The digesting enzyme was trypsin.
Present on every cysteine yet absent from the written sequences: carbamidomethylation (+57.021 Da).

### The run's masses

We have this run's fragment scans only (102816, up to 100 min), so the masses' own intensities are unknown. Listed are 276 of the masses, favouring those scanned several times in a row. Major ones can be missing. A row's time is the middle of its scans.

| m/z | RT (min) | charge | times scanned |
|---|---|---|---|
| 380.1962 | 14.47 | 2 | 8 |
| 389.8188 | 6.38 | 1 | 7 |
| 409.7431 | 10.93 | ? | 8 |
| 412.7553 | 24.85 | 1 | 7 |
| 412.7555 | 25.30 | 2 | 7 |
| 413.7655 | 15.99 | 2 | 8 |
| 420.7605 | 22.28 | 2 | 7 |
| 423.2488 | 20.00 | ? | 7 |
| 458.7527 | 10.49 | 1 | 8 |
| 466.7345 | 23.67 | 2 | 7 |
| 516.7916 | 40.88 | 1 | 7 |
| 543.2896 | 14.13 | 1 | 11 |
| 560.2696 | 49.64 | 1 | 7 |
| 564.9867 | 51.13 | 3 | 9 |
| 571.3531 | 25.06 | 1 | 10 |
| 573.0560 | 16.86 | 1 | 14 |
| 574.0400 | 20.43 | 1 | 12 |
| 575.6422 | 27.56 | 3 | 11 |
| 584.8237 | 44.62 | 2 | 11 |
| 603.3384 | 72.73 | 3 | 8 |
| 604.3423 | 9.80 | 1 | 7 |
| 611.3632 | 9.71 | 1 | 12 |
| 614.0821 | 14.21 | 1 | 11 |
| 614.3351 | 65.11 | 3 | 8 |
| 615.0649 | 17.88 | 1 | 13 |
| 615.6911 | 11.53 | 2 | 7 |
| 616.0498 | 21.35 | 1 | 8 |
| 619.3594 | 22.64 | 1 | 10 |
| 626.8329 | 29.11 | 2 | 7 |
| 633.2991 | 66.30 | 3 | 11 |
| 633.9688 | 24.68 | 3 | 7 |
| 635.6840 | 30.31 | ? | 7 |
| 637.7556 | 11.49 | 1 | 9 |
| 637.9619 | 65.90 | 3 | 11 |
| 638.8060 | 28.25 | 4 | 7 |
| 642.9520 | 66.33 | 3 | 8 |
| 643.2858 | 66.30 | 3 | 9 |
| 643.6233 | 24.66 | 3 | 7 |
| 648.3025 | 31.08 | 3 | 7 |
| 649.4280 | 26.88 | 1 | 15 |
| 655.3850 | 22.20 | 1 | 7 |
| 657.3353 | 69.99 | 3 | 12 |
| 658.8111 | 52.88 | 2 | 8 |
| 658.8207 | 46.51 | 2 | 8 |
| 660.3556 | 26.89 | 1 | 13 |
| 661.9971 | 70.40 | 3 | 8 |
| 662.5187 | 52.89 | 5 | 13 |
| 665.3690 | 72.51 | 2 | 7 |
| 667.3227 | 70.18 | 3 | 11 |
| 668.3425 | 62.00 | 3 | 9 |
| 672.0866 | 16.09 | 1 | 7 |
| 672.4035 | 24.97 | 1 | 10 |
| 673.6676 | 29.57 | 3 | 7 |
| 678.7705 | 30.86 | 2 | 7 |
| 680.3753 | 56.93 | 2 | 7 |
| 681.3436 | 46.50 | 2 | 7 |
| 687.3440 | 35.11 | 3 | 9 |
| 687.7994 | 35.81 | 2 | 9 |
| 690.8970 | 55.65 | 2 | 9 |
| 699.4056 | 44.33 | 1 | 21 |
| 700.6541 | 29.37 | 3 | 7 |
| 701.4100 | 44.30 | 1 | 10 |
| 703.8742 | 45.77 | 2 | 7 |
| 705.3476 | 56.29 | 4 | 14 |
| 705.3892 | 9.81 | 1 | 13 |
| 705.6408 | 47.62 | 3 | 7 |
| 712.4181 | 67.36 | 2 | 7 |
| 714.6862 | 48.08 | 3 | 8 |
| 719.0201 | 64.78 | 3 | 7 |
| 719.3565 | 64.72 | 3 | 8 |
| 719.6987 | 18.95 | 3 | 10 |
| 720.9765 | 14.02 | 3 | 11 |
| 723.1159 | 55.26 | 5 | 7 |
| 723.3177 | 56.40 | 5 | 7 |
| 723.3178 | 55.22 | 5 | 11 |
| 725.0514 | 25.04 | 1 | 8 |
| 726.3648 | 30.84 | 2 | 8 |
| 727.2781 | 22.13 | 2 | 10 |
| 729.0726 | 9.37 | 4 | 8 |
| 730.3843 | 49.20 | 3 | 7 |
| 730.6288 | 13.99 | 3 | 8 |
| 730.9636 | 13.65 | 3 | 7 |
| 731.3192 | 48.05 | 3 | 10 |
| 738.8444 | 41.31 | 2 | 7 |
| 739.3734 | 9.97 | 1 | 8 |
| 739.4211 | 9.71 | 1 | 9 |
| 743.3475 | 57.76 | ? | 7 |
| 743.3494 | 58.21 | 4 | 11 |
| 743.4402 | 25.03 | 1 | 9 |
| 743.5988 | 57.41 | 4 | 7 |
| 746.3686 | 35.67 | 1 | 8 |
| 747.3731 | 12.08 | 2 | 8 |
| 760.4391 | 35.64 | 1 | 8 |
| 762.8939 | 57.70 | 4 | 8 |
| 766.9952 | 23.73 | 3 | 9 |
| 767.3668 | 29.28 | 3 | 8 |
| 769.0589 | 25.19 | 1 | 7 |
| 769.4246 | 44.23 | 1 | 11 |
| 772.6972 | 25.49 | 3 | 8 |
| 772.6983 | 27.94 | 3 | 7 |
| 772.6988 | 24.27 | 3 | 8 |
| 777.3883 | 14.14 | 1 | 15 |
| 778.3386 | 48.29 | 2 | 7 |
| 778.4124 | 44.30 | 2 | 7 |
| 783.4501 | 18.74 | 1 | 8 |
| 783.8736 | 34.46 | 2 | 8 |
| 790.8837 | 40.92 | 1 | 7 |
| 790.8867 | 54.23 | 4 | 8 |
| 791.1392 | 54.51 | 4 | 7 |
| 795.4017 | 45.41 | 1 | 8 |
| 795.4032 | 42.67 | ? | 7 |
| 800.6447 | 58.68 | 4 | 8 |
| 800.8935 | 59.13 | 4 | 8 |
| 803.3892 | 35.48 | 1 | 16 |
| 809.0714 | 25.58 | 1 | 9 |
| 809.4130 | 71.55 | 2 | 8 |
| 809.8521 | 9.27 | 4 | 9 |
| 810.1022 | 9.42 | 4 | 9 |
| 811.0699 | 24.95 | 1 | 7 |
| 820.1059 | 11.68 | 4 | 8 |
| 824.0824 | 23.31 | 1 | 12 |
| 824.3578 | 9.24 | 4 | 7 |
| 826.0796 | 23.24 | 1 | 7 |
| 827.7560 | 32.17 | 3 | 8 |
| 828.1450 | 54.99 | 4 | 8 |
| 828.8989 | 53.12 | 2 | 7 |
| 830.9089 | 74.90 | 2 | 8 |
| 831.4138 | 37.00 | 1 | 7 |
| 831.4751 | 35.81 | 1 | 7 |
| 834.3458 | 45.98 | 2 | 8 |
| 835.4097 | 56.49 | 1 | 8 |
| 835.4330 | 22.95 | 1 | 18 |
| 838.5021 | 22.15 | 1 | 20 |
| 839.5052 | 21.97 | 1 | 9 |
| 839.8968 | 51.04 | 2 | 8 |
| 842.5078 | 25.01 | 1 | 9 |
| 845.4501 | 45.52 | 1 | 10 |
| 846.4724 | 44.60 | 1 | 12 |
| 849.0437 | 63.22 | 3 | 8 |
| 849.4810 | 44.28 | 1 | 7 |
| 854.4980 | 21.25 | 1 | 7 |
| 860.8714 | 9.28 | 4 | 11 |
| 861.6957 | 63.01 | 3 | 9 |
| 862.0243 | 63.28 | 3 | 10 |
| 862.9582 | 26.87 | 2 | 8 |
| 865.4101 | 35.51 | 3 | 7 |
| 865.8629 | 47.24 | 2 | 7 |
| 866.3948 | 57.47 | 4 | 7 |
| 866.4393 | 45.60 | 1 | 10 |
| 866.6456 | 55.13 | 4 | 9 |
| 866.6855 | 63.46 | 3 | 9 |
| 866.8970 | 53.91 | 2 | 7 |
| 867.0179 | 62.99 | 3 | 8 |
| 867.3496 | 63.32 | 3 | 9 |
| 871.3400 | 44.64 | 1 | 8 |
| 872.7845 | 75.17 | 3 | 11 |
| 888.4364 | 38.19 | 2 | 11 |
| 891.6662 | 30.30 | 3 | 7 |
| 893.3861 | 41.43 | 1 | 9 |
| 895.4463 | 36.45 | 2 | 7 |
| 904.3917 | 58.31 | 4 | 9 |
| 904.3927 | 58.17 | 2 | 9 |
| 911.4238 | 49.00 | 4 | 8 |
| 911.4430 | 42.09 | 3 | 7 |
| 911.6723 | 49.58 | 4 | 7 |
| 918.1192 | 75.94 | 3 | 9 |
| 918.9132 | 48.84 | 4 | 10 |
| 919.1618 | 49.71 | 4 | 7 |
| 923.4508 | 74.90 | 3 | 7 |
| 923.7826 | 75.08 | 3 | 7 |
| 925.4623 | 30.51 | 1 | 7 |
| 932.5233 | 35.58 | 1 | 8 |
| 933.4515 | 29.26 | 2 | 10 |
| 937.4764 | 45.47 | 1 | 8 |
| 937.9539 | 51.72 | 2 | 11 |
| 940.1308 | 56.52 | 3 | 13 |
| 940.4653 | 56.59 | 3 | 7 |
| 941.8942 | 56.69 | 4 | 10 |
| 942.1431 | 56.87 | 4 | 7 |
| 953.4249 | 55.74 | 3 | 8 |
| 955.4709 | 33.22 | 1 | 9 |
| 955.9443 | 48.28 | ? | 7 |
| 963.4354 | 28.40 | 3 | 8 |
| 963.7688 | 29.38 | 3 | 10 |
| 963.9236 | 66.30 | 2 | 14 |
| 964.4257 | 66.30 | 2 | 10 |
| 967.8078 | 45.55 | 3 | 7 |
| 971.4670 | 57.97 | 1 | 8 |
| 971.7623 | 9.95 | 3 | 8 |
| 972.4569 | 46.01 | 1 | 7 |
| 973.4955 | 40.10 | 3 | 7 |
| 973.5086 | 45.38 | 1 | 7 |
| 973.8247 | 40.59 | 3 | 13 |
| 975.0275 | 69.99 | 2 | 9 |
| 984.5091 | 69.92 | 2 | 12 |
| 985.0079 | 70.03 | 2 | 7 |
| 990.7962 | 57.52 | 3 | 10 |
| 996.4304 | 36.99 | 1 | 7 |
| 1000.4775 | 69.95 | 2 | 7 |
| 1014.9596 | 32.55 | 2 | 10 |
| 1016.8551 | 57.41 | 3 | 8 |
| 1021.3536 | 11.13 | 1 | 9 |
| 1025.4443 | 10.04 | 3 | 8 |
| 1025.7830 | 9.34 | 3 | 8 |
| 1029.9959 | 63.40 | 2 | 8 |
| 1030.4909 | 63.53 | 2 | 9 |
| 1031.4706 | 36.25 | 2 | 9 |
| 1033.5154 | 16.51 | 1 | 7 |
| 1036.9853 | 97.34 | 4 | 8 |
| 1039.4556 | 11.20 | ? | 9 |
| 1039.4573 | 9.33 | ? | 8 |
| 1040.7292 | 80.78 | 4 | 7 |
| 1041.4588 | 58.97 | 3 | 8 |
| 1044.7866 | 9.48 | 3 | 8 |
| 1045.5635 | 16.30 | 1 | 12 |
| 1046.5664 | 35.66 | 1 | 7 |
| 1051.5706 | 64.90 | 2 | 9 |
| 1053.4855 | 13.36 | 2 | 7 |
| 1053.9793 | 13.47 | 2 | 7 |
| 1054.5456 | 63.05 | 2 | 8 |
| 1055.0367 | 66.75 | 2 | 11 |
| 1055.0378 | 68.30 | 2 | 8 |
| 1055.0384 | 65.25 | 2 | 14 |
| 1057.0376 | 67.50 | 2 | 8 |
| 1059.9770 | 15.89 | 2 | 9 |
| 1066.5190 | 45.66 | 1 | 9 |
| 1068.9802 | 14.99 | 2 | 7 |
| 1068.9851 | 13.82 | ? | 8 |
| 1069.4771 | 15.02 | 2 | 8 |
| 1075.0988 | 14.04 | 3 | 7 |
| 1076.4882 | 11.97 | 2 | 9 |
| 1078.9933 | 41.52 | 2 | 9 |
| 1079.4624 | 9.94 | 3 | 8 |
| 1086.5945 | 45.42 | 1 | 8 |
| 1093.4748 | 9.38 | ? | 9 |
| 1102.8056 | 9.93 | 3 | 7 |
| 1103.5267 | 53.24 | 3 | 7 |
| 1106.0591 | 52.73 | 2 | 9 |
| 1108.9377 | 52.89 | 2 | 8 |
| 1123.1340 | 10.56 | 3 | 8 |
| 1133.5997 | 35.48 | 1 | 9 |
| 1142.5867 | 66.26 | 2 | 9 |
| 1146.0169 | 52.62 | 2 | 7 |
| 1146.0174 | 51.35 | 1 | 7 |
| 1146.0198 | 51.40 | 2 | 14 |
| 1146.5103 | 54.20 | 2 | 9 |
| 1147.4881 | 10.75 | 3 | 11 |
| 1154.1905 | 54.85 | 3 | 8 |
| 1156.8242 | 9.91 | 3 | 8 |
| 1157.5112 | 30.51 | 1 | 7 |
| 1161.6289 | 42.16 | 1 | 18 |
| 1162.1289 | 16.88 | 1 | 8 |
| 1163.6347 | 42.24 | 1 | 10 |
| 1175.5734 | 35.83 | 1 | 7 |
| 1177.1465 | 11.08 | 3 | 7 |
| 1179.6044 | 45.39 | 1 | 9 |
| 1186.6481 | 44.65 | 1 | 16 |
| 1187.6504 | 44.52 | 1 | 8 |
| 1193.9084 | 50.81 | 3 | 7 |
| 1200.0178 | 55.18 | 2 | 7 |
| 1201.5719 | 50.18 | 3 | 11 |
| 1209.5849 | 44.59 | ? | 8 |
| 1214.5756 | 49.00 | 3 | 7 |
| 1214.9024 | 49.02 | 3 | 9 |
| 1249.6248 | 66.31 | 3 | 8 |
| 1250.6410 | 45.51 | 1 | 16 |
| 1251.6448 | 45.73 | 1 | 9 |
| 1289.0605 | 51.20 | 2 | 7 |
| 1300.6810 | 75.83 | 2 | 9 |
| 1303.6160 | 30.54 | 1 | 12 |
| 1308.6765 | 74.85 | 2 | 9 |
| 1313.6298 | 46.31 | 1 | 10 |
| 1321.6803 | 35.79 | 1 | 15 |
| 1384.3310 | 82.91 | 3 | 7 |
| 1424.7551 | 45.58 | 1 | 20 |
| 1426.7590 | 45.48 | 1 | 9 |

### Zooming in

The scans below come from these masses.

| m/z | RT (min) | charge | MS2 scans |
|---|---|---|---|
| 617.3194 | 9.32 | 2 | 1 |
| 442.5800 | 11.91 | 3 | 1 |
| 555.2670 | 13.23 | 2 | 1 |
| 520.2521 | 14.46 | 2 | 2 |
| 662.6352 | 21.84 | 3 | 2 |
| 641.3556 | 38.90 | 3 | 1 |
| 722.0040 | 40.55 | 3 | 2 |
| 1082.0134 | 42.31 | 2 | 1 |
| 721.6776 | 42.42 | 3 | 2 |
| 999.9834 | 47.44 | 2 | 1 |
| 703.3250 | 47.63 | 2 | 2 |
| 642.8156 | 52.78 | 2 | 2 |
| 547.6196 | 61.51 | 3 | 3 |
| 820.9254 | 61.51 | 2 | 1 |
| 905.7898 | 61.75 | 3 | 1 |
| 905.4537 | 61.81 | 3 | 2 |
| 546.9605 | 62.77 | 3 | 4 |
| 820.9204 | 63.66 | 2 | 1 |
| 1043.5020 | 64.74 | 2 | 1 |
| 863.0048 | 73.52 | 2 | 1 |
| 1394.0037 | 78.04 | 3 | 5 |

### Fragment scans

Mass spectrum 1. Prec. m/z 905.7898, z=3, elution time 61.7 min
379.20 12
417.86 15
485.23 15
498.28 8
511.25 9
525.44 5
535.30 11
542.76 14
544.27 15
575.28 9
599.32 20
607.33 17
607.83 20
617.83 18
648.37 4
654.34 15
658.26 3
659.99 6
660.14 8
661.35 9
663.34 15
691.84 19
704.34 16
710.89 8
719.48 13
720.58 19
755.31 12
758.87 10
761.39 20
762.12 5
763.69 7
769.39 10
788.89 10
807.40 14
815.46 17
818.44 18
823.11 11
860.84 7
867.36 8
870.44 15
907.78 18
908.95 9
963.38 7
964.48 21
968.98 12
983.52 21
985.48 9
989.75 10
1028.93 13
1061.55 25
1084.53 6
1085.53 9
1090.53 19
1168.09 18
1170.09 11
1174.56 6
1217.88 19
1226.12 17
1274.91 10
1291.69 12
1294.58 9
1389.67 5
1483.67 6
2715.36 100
Putative peptide: TYN(+0.98)GKPVPPELQGADYITYAGVTMK picked at isotope +1 (highly likely)
Peak identities: [(379.20, "y3+"), (535.30, "y5+"), (542.76, "b10++"), (654.34, "b12-H2O++"), (663.34, "b12++"), (691.84, "b13++"), (761.39, "b7+"), (769.39, "y7+"), (807.40, "y15-NH3++"), (870.44, "y8+"), (964.48, "b18-H2O++"), (968.98, "y18-NH3++"), (983.52, "y9+"), (1084.53, "b10+"), (1085.53, "b10+ isotope"), (1090.53, "b20++"), (1168.09, "y22++"), (1389.67, "y13+")]

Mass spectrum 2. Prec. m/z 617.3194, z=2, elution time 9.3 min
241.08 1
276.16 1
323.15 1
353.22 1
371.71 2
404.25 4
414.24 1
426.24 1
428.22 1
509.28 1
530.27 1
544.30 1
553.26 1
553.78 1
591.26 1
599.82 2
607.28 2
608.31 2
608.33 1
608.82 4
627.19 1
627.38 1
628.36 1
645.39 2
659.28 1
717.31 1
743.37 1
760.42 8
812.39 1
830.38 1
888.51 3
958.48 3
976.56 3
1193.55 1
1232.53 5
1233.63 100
Putative peptide: (+42.01)-SESKDQLKEK (almost certain)
Peak identities: [(241.08, "b2-H2O+"), (276.16, "y2+"), (371.71, "y6-H2O++"), (404.25, "y3+"), (608.31, "prec-H2O++"), (627.38, "y5-H2O+"), (628.36, "y5-NH3+"), (645.39, "y5+"), (717.31, "b6+"), (760.42, "y6+"), (812.39, "b7-H2O+"), (830.38, "b7+"), (888.51, "y7+"), (958.48, "b8+"), (1233.63, "prec+")]

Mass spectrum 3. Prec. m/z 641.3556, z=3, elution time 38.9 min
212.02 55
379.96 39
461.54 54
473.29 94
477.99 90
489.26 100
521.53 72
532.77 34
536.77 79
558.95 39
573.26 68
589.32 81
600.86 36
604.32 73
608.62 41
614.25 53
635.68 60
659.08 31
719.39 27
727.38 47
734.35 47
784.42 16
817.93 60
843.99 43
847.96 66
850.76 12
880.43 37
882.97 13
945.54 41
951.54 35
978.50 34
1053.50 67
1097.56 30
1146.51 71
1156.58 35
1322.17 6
Putative peptide: LNKIPEHIPQYTAELR (highly likely)
Peak identities: [(473.29, "b8++"), (489.26, "y8++"), (589.32, "y5+"), (635.68, "prec-NH3+++"), (727.38, "y12++"), (817.93, "b14++"), (847.96, "y14++"), (945.54, "b8+")]

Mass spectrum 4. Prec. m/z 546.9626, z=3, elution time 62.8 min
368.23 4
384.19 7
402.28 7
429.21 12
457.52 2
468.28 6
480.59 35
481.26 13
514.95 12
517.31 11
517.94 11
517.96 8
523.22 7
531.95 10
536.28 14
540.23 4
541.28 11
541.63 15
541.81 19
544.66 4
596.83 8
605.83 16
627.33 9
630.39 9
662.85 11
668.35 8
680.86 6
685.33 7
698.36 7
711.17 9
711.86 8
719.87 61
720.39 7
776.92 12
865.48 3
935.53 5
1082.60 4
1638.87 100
Putative peptide: SLNNQFASFIDKVR (almost certain)
Peak identities: [(402.28, "y3+"), (429.21, "b4+"), (468.28, "y8++"), (517.31, "y4+"), (540.23, "b5-NH3+"), (541.28, "prec-NH3+++"), (541.81, "y9++"), (596.83, "y10-H2O++"), (605.83, "y10++"), (630.39, "y5+"), (662.85, "y11++"), (719.87, "y12++"), (935.53, "y8+"), (1082.60, "y9+"), (1638.87, "prec+")]

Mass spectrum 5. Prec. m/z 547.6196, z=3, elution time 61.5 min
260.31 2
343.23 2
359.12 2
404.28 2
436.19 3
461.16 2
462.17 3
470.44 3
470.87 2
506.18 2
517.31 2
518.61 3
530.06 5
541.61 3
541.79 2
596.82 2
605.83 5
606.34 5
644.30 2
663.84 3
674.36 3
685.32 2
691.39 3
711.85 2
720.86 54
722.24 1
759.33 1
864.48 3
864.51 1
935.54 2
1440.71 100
Relative to scan 4, the neutral mass is about 1.97 Da heavier. Shared peaks include that scan's y4+ and y8+. Moved by the same mass, divided by the ion's charge: that scan's y11++ to 663.84, y12++ to 720.86.
Putative peptide: SLNN(+0.98)Q(+0.98)FASFIDKVR (more likely than not); SLN(+0.98)N(+0.98)QFASFIDKVR (less likely)
Peak identities for the leading candidate: [(359.12, "internal NN(+0.98)Q(+0.98)"), (517.31, "y4+"), (541.61, "prec-H2O+++"), (541.79, "y9++"), (606.34, "y10++"), (663.84, "y11++"), (711.85, "y12-H2O++"), (720.86, "y12++"), (759.33, "b7-H2O+"), (864.51, "y7+"), (935.54, "y8+"), (1440.71, "y12+")]

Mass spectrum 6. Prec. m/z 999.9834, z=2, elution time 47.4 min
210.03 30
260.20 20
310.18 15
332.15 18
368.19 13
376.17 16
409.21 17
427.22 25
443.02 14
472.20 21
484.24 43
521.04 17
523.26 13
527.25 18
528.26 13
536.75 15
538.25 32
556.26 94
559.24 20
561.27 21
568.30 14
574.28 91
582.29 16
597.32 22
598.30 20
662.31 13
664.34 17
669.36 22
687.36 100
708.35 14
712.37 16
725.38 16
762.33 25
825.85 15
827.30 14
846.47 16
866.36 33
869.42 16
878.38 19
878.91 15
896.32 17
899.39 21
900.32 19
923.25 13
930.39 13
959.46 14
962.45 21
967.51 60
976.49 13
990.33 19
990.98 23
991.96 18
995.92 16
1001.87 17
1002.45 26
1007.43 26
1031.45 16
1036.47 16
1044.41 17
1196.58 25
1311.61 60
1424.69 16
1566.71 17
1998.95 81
Putative peptide: ELTTEIDNN(+0.98)IEQISSYK picked at isotope +1 (more likely than not); ELTTEIDN(+0.98)NIEQISSYK picked at isotope +1 (less likely)
Peak identities for the leading candidate: [(310.18, "y2+"), (332.15, "internal TTE"), (427.22, "b4-H2O+"), (484.24, "y4+"), (556.26, "b5-H2O+"), (574.28, "b5+"), (597.32, "y5+"), (687.36, "b6+"), (708.35, "y6-NH3+"), (725.38, "y6+"), (869.42, "y15-H2O++"), (967.51, "y8+"), (990.98, "prec-NH3++"), (1031.45, "b9+"), (1196.58, "y10+"), (1311.61, "y11+"), (1424.69, "y12+")]

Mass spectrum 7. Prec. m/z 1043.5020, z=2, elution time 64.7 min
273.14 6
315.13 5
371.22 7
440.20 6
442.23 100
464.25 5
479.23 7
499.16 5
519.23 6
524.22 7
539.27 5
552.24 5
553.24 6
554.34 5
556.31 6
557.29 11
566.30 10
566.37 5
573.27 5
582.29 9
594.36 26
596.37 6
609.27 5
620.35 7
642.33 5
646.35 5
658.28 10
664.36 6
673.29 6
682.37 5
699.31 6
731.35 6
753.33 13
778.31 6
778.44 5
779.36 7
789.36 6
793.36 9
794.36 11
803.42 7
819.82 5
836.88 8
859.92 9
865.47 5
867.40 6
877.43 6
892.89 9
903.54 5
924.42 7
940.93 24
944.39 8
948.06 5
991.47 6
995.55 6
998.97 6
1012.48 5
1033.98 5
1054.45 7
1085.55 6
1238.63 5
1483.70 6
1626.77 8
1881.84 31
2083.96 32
Putative peptide: LLGNPVSPSGAEGGGPSGPSAMF (highly likely)
Peak identities: [(552.24, "y5+"), (566.37, "a6+"), (594.36, "b6+"), (609.27, "y6+"), (664.36, "b7-NH3+"), (778.44, "b8+"), (793.36, "y8+"), (865.47, "b9+")]

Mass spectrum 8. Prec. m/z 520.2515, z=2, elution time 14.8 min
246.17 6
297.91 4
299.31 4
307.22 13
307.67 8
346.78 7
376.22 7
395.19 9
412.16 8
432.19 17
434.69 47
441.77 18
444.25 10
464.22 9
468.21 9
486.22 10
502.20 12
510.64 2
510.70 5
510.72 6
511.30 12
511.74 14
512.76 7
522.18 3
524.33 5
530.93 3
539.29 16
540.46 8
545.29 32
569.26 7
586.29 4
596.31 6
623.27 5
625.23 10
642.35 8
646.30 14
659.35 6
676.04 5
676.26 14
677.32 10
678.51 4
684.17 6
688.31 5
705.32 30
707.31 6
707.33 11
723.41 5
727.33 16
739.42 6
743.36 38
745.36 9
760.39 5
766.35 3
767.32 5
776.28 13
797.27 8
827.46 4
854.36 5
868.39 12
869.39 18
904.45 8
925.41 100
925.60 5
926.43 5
Putative peptide: LGYCTEAPK picked at isotope +1 (almost certain)
Peak identities: [(434.69, "y7++"), (444.25, "y4+"), (545.29, "y5+"), (688.31, "y6-NH3+"), (705.32, "y6+"), (868.39, "y7+"), (869.39, "y7+ isotope"), (925.41, "y8+")]

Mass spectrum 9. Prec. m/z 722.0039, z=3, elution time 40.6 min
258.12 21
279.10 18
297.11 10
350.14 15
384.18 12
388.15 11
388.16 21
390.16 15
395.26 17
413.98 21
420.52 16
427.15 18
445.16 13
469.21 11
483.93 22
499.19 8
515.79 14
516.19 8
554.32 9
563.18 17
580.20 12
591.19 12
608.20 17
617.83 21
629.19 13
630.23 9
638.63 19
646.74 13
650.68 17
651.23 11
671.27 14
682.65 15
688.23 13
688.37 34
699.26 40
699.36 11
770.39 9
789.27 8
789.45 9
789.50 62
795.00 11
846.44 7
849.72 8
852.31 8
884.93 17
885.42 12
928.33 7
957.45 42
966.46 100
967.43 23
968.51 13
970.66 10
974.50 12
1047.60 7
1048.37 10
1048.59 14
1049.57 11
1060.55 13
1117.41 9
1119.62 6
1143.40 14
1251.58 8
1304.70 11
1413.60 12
Putative peptide: TMYDDYAAN(+0.98)AEEPIIYKR (more likely than not)
Peak identities: [(350.14, "internal DYA"), (395.26, "y6++"), (445.16, "internal N(+0.98)AEE"), (515.79, "y8-NH3++"), (608.20, "b5-H2O+"), (688.37, "y12++"), (789.27, "b6+"), (789.50, "y6+"), (884.93, "y15++"), (957.45, "y16-H2O++"), (966.46, "y16++"), (1047.60, "y8+"), (1117.41, "b10+"), (1304.70, "y11+")]

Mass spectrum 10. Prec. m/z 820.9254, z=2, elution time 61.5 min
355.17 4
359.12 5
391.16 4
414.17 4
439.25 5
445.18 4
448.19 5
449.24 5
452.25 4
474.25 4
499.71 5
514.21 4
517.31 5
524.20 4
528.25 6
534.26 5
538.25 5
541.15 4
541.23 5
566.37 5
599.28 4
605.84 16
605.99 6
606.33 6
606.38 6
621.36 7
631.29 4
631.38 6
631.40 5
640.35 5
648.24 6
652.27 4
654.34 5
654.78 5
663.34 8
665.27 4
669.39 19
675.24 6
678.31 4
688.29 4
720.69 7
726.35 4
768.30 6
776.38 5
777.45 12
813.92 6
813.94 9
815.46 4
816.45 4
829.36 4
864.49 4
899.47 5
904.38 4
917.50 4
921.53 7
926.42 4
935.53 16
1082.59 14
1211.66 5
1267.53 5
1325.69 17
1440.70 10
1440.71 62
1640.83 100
Against scan 4, the neutral mass is about 1.97 Da heavier. Shared peaks include that scan's y4+, y8+, y9+ and y10++.
Putative peptide: SLN(+0.98)N(+0.98)QFASFIDKVR (highly likely); SLN(+0.98)NQ(+0.98)FASFIDKVR (less likely)
Peak identities for the leading candidate: [(359.12, "internal N(+0.98)N(+0.98)Q"), (391.16, "internal N(+0.98)QF"), (517.31, "y4+"), (541.23, "b5-H2O+"), (605.84, "y10++"), (654.34, "y11-H2O++"), (663.34, "y11++"), (688.29, "b6-H2O+"), (777.45, "y6+"), (864.49, "y7+"), (935.53, "y8+"), (1082.59, "y9+"), (1325.69, "y11+"), (1440.71, "y12+"), (1640.83, "prec+")]

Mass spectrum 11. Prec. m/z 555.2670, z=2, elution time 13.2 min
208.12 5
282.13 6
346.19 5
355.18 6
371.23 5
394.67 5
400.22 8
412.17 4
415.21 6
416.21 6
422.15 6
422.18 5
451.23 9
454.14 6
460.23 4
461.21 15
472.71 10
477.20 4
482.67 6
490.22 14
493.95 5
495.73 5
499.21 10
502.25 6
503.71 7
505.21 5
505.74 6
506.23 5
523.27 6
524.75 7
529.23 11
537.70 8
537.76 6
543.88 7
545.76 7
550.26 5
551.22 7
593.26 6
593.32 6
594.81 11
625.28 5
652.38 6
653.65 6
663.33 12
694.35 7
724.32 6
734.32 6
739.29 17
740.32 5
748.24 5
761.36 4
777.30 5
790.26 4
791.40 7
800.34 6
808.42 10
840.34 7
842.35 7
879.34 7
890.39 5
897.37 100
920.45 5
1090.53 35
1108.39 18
Putative peptide: LVGTDYN(+0.98)GNR (highly likely)
Peak identities: [(346.19, "y3+"), (371.23, "b4+"), (412.17, "y7-NH3++"), (461.21, "y4+"), (739.29, "y6+"), (840.34, "y7+"), (879.34, "y8-H2O+"), (897.37, "y8+")]

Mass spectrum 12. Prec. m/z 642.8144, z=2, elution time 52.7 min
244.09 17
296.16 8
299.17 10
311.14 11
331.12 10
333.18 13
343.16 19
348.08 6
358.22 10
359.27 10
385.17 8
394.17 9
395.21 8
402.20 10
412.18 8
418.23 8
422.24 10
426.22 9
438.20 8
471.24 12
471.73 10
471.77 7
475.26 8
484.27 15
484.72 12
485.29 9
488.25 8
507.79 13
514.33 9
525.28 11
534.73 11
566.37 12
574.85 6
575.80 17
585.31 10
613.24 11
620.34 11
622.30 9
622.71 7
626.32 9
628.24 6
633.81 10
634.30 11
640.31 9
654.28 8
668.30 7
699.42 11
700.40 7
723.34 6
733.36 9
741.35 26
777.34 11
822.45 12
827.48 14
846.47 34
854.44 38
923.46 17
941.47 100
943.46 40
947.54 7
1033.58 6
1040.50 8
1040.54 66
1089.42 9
Putative peptide: not identified

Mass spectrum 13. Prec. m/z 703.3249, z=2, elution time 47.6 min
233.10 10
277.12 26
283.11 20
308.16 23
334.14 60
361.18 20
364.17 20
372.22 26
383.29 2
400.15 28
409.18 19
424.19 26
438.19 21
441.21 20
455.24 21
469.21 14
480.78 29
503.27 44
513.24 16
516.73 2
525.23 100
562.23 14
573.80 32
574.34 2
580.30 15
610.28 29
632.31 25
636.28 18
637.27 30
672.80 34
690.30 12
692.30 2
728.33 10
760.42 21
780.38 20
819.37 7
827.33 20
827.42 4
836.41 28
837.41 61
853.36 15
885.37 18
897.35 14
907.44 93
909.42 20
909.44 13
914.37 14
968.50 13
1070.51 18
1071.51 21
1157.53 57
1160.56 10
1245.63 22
Putative peptide: TFSYAGFEMQPK (almost certain)
Peak identities: [(308.16, "a3+"), (334.14, "internal GFE"), (372.22, "y3+"), (503.27, "y4+"), (632.31, "y5+"), (819.37, "y7-NH3+"), (836.41, "y7+"), (885.37, "b8-H2O+"), (907.44, "y8+"), (1070.51, "y9+"), (1071.51, "y9+ isotope"), (1157.53, "y10+")]

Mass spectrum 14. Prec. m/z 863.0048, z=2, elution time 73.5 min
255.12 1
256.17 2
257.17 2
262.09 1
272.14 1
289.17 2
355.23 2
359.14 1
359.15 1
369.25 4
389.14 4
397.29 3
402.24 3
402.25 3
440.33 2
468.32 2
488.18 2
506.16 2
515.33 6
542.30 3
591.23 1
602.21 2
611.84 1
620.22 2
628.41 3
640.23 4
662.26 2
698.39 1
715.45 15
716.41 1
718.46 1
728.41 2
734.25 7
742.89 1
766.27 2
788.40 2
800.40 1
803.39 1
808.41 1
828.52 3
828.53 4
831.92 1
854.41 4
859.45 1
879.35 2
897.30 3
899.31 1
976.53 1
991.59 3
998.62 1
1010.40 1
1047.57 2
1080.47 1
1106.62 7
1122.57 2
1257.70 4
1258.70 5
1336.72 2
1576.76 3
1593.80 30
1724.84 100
Putative peptide: AALLVPIATFSVPAAQR (highly likely)
Peak identities: [(256.17, "b3+"), (369.25, "b4+"), (468.32, "b5+"), (542.30, "y5+"), (728.41, "y7+"), (976.53, "y9+"), (1047.57, "y10+"), (1257.70, "y12+"), (1258.70, "y12+ isotope")]
Further peaks fit a co-eluting peptide: MPCTEDYLSLILNR/2 at m/z 862.92, with b3+ 389.14, y4+ 515.33, y5+ 628.41, y6+ 715.45, b6+ 734.25, y7+ 828.53, y8+ 991.59, b8+ 1010.40, y11+ 1336.72, y13+ 1593.80

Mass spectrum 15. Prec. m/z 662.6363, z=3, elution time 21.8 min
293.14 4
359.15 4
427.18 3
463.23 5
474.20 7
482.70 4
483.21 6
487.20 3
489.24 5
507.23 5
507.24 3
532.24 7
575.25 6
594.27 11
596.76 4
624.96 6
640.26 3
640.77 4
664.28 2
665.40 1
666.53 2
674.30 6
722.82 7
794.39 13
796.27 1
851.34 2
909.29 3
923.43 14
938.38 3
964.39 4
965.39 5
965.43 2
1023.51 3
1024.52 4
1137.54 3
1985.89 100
Putative peptide: (+42.01)-AQTHHTMDVESLSSSEGK (highly likely)
Peak identities: [(482.70, "b8++"), (489.24, "y5-H2O+"), (507.24, "y5+"), (532.24, "b9++"), (594.27, "y6+"), (596.76, "b10++"), (640.26, "b11++"), (794.39, "y8+"), (923.43, "y9+"), (964.39, "b8+"), (965.39, "b8+ isotope"), (1137.54, "y11+"), (1985.89, "prec+")]

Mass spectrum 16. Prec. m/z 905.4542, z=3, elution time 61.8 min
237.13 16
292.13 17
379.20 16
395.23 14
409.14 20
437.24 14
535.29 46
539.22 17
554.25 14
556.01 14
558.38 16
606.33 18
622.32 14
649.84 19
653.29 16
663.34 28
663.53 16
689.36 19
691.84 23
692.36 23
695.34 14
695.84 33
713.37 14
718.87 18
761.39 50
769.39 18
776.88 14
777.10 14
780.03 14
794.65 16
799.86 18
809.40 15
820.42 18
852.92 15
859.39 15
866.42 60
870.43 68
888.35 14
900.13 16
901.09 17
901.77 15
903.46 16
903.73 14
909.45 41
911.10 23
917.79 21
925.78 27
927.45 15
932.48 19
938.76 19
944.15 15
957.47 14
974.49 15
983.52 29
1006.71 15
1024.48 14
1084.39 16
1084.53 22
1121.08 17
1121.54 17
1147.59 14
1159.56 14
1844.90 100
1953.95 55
Putative peptide: TYN(+0.98)GKPVPPELQGADYITYAGVTMK (more likely than not)
Peak identities: [(292.13, "internal YAG"), (379.20, "y3+"), (535.29, "y5+"), (606.33, "y6+"), (663.34, "b12++"), (691.84, "b13++"), (695.34, "y13++"), (761.39, "b7+"), (769.39, "y7+"), (866.42, "b16++"), (870.43, "y8+"), (983.52, "y9+"), (1084.53, "b10+"), (1159.56, "b22-H2O++"), (1844.90, "b17+"), (1953.95, "y18+")]

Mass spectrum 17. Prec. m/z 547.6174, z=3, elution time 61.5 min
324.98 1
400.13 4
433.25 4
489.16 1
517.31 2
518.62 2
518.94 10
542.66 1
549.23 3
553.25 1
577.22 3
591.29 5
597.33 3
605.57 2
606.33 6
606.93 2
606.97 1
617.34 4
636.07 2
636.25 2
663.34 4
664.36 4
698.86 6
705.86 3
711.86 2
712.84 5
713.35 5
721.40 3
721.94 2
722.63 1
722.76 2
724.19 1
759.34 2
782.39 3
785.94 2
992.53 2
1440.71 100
Putative peptide: not identified

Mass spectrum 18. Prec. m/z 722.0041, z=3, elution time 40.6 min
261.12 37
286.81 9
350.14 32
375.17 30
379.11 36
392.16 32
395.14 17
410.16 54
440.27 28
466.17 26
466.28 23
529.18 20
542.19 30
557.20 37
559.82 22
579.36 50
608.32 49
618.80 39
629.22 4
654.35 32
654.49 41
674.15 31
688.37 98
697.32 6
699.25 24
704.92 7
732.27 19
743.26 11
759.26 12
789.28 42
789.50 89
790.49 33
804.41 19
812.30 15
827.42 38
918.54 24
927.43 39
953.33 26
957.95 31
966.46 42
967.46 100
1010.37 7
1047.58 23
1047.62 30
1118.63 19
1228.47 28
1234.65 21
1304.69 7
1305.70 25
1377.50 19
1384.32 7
Putative peptide: TMYDDYAAN(+0.98)AEEPIIYKR (highly likely)
Peak identities: [(350.14, "internal DYA"), (466.28, "y3+"), (559.82, "y9++"), (579.36, "y4+"), (608.32, "y10-H2O++"), (688.37, "y12++"), (789.28, "b6+"), (789.50, "y6+"), (827.42, "y14++"), (918.54, "y7+"), (957.95, "y16-NH3++"), (966.46, "y16++"), (1047.58, "y8+"), (1118.63, "y9+"), (1228.47, "b11-H2O+"), (1304.69, "y11+")]

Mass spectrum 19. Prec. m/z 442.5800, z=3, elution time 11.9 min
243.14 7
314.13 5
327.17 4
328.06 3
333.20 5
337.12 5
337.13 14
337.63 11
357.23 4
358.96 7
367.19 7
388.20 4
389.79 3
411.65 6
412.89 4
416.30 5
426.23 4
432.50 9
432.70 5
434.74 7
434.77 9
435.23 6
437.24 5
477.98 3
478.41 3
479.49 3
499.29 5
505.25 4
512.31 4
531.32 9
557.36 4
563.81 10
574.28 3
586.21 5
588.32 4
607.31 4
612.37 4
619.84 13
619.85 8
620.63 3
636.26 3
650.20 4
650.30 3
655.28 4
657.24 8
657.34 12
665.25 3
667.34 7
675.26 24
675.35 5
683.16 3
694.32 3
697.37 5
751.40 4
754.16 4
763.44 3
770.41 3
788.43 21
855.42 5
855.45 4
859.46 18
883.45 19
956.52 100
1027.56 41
Putative peptide: AQVAPAEQDKLR (almost certain)
Peak identities: [(416.30, "y3+"), (531.32, "y4+"), (563.81, "y10++"), (650.30, "b7-NH3+"), (667.34, "b7+"), (770.41, "y6-H2O+"), (788.43, "y6+"), (859.46, "y7+"), (956.52, "y8+"), (1027.56, "y9+")]

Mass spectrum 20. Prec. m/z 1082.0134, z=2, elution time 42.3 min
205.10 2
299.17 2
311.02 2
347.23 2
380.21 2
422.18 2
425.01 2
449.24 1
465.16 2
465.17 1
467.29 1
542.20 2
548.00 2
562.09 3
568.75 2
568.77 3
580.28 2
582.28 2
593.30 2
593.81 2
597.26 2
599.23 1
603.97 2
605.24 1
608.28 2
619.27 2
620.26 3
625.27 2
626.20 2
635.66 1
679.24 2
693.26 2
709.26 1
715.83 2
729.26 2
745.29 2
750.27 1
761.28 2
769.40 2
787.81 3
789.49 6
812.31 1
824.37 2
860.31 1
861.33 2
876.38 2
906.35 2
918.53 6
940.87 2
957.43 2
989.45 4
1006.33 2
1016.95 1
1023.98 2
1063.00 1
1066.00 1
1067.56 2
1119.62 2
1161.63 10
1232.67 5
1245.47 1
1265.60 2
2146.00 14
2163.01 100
Putative peptide: TMYDDYAANAEEPIIYKR (highly likely)
Peak identities: [(769.40, "y13++"), (789.49, "y6+"), (860.31, "b7+"), (918.53, "y7+"), (957.43, "y16-NH3++"), (1232.67, "y10+"), (1245.47, "b11+"), (2163.01, "prec+")]

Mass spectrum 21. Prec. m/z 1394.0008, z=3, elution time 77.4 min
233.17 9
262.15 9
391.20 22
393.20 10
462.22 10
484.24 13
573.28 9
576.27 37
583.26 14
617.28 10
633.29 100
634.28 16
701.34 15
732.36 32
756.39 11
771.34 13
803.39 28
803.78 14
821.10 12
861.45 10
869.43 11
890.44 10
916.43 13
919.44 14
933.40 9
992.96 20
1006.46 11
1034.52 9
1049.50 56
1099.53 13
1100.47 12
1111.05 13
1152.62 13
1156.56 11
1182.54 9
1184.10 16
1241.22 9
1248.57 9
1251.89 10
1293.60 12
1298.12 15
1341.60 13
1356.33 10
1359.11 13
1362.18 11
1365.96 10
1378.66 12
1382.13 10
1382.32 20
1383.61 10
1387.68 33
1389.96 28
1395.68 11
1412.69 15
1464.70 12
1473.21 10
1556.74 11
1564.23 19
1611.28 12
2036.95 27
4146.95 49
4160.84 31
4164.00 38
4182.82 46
Putative peptide: unknown

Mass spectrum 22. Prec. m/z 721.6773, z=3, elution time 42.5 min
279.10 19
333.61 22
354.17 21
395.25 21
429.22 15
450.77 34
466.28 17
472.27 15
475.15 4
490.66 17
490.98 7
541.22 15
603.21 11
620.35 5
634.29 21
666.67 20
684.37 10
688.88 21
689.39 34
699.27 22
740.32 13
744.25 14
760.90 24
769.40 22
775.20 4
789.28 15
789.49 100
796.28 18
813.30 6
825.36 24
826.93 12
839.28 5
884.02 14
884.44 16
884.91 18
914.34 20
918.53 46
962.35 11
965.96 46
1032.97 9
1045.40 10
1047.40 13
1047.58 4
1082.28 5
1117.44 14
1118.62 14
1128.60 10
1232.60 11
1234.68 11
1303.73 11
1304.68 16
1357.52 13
Same neutral mass as scan 20, in a different charge state and at about the same time. Shared peaks include scan 20's y6+, y7+ and y13++.
Putative peptide: TMYDDYAANAEEPIIYKR (almost certain)
Peak identities: [(395.25, "y6++"), (450.77, "y7-H2O++"), (466.28, "y3+"), (760.90, "y13-NH3++"), (769.40, "y13++"), (789.28, "b6+"), (789.49, "y6+"), (826.93, "y14++"), (884.44, "y15++"), (918.53, "y7+"), (965.96, "y16++"), (1045.40, "b9+"), (1047.58, "y8+"), (1118.62, "y9+"), (1357.52, "b12-NH3+")]

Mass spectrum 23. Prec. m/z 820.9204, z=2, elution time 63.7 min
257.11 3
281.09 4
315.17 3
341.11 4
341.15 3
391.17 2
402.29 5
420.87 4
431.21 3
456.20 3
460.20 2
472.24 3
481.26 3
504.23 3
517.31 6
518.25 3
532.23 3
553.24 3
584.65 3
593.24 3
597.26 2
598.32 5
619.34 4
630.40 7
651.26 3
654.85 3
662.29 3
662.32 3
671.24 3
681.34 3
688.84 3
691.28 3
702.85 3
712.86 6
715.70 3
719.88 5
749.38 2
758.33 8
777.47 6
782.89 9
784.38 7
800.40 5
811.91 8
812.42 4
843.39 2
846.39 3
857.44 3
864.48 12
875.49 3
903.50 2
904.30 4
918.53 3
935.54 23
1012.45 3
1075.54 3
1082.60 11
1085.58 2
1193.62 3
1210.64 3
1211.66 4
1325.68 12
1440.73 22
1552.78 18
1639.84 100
Same precursor as scan 10, but 2 min later. A modification may sit on another residue here, which would move the fragments between the two sites. Recurring here: scan 10's y4+, y6+, y8+, y9+ and y12+.
Putative peptide: SLNN(+0.98)Q(+0.98)FASFIDKVR (about even); SLN(+0.98)NQ(+0.98)FASFIDKVR (less likely)
Peak identities for the leading candidate: [(315.17, "b3+"), (402.29, "y3+"), (517.31, "y4+"), (630.40, "y5+"), (654.85, "y11-H2O++"), (777.47, "y6+"), (811.91, "prec-H2O++"), (812.42, "prec-NH3++"), (935.54, "y8+"), (1082.60, "y9+"), (1211.66, "y10+"), (1440.73, "y12+")]

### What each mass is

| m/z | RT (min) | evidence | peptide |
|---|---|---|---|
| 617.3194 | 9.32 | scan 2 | (+42.01)-SESKDQLKEK |
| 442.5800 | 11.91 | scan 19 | AQVAPAEQDKLR |
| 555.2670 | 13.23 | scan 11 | LVGTDYN(+0.98)GNR |
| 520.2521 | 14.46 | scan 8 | LGYCTEAPK picked at isotope +1 |
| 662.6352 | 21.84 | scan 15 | (+42.01)-AQTHHTMDVESLSSSEGK |
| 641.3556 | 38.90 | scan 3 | LNKIPEHIPQYTAELR |
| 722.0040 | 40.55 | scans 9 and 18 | TMYDDYAAN(+0.98)AEEPIIYKR |
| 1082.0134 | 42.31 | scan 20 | TMYDDYAANAEEPIIYKR |
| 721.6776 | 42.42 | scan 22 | TMYDDYAANAEEPIIYKR |
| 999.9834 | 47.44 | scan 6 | ELTTEIDNN(+0.98)IEQISSYK picked at isotope +1 (uncertain) |
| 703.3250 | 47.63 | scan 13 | TFSYAGFEMQPK |
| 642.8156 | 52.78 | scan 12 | not assigned |
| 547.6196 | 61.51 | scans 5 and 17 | SLNN(+0.98)Q(+0.98)FASFIDKVR (site uncertain) |
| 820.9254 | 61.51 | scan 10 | SLN(+0.98)N(+0.98)QFASFIDKVR (site uncertain) |
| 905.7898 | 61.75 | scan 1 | TYN(+0.98)GKPVPPELQGADYITYAGVTMK picked at isotope +1 |
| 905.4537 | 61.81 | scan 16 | TYN(+0.98)GKPVPPELQGADYITYAGVTMK (uncertain) |
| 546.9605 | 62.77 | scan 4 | SLNNQFASFIDKVR |
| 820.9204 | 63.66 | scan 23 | SLNN(+0.98)Q(+0.98)FASFIDKVR (site uncertain) |
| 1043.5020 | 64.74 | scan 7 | LLGNPVSPSGAEGGGPSGPSAMF |
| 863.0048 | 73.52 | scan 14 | AALLVPIATFSVPAAQR |
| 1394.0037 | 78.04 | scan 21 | not assigned |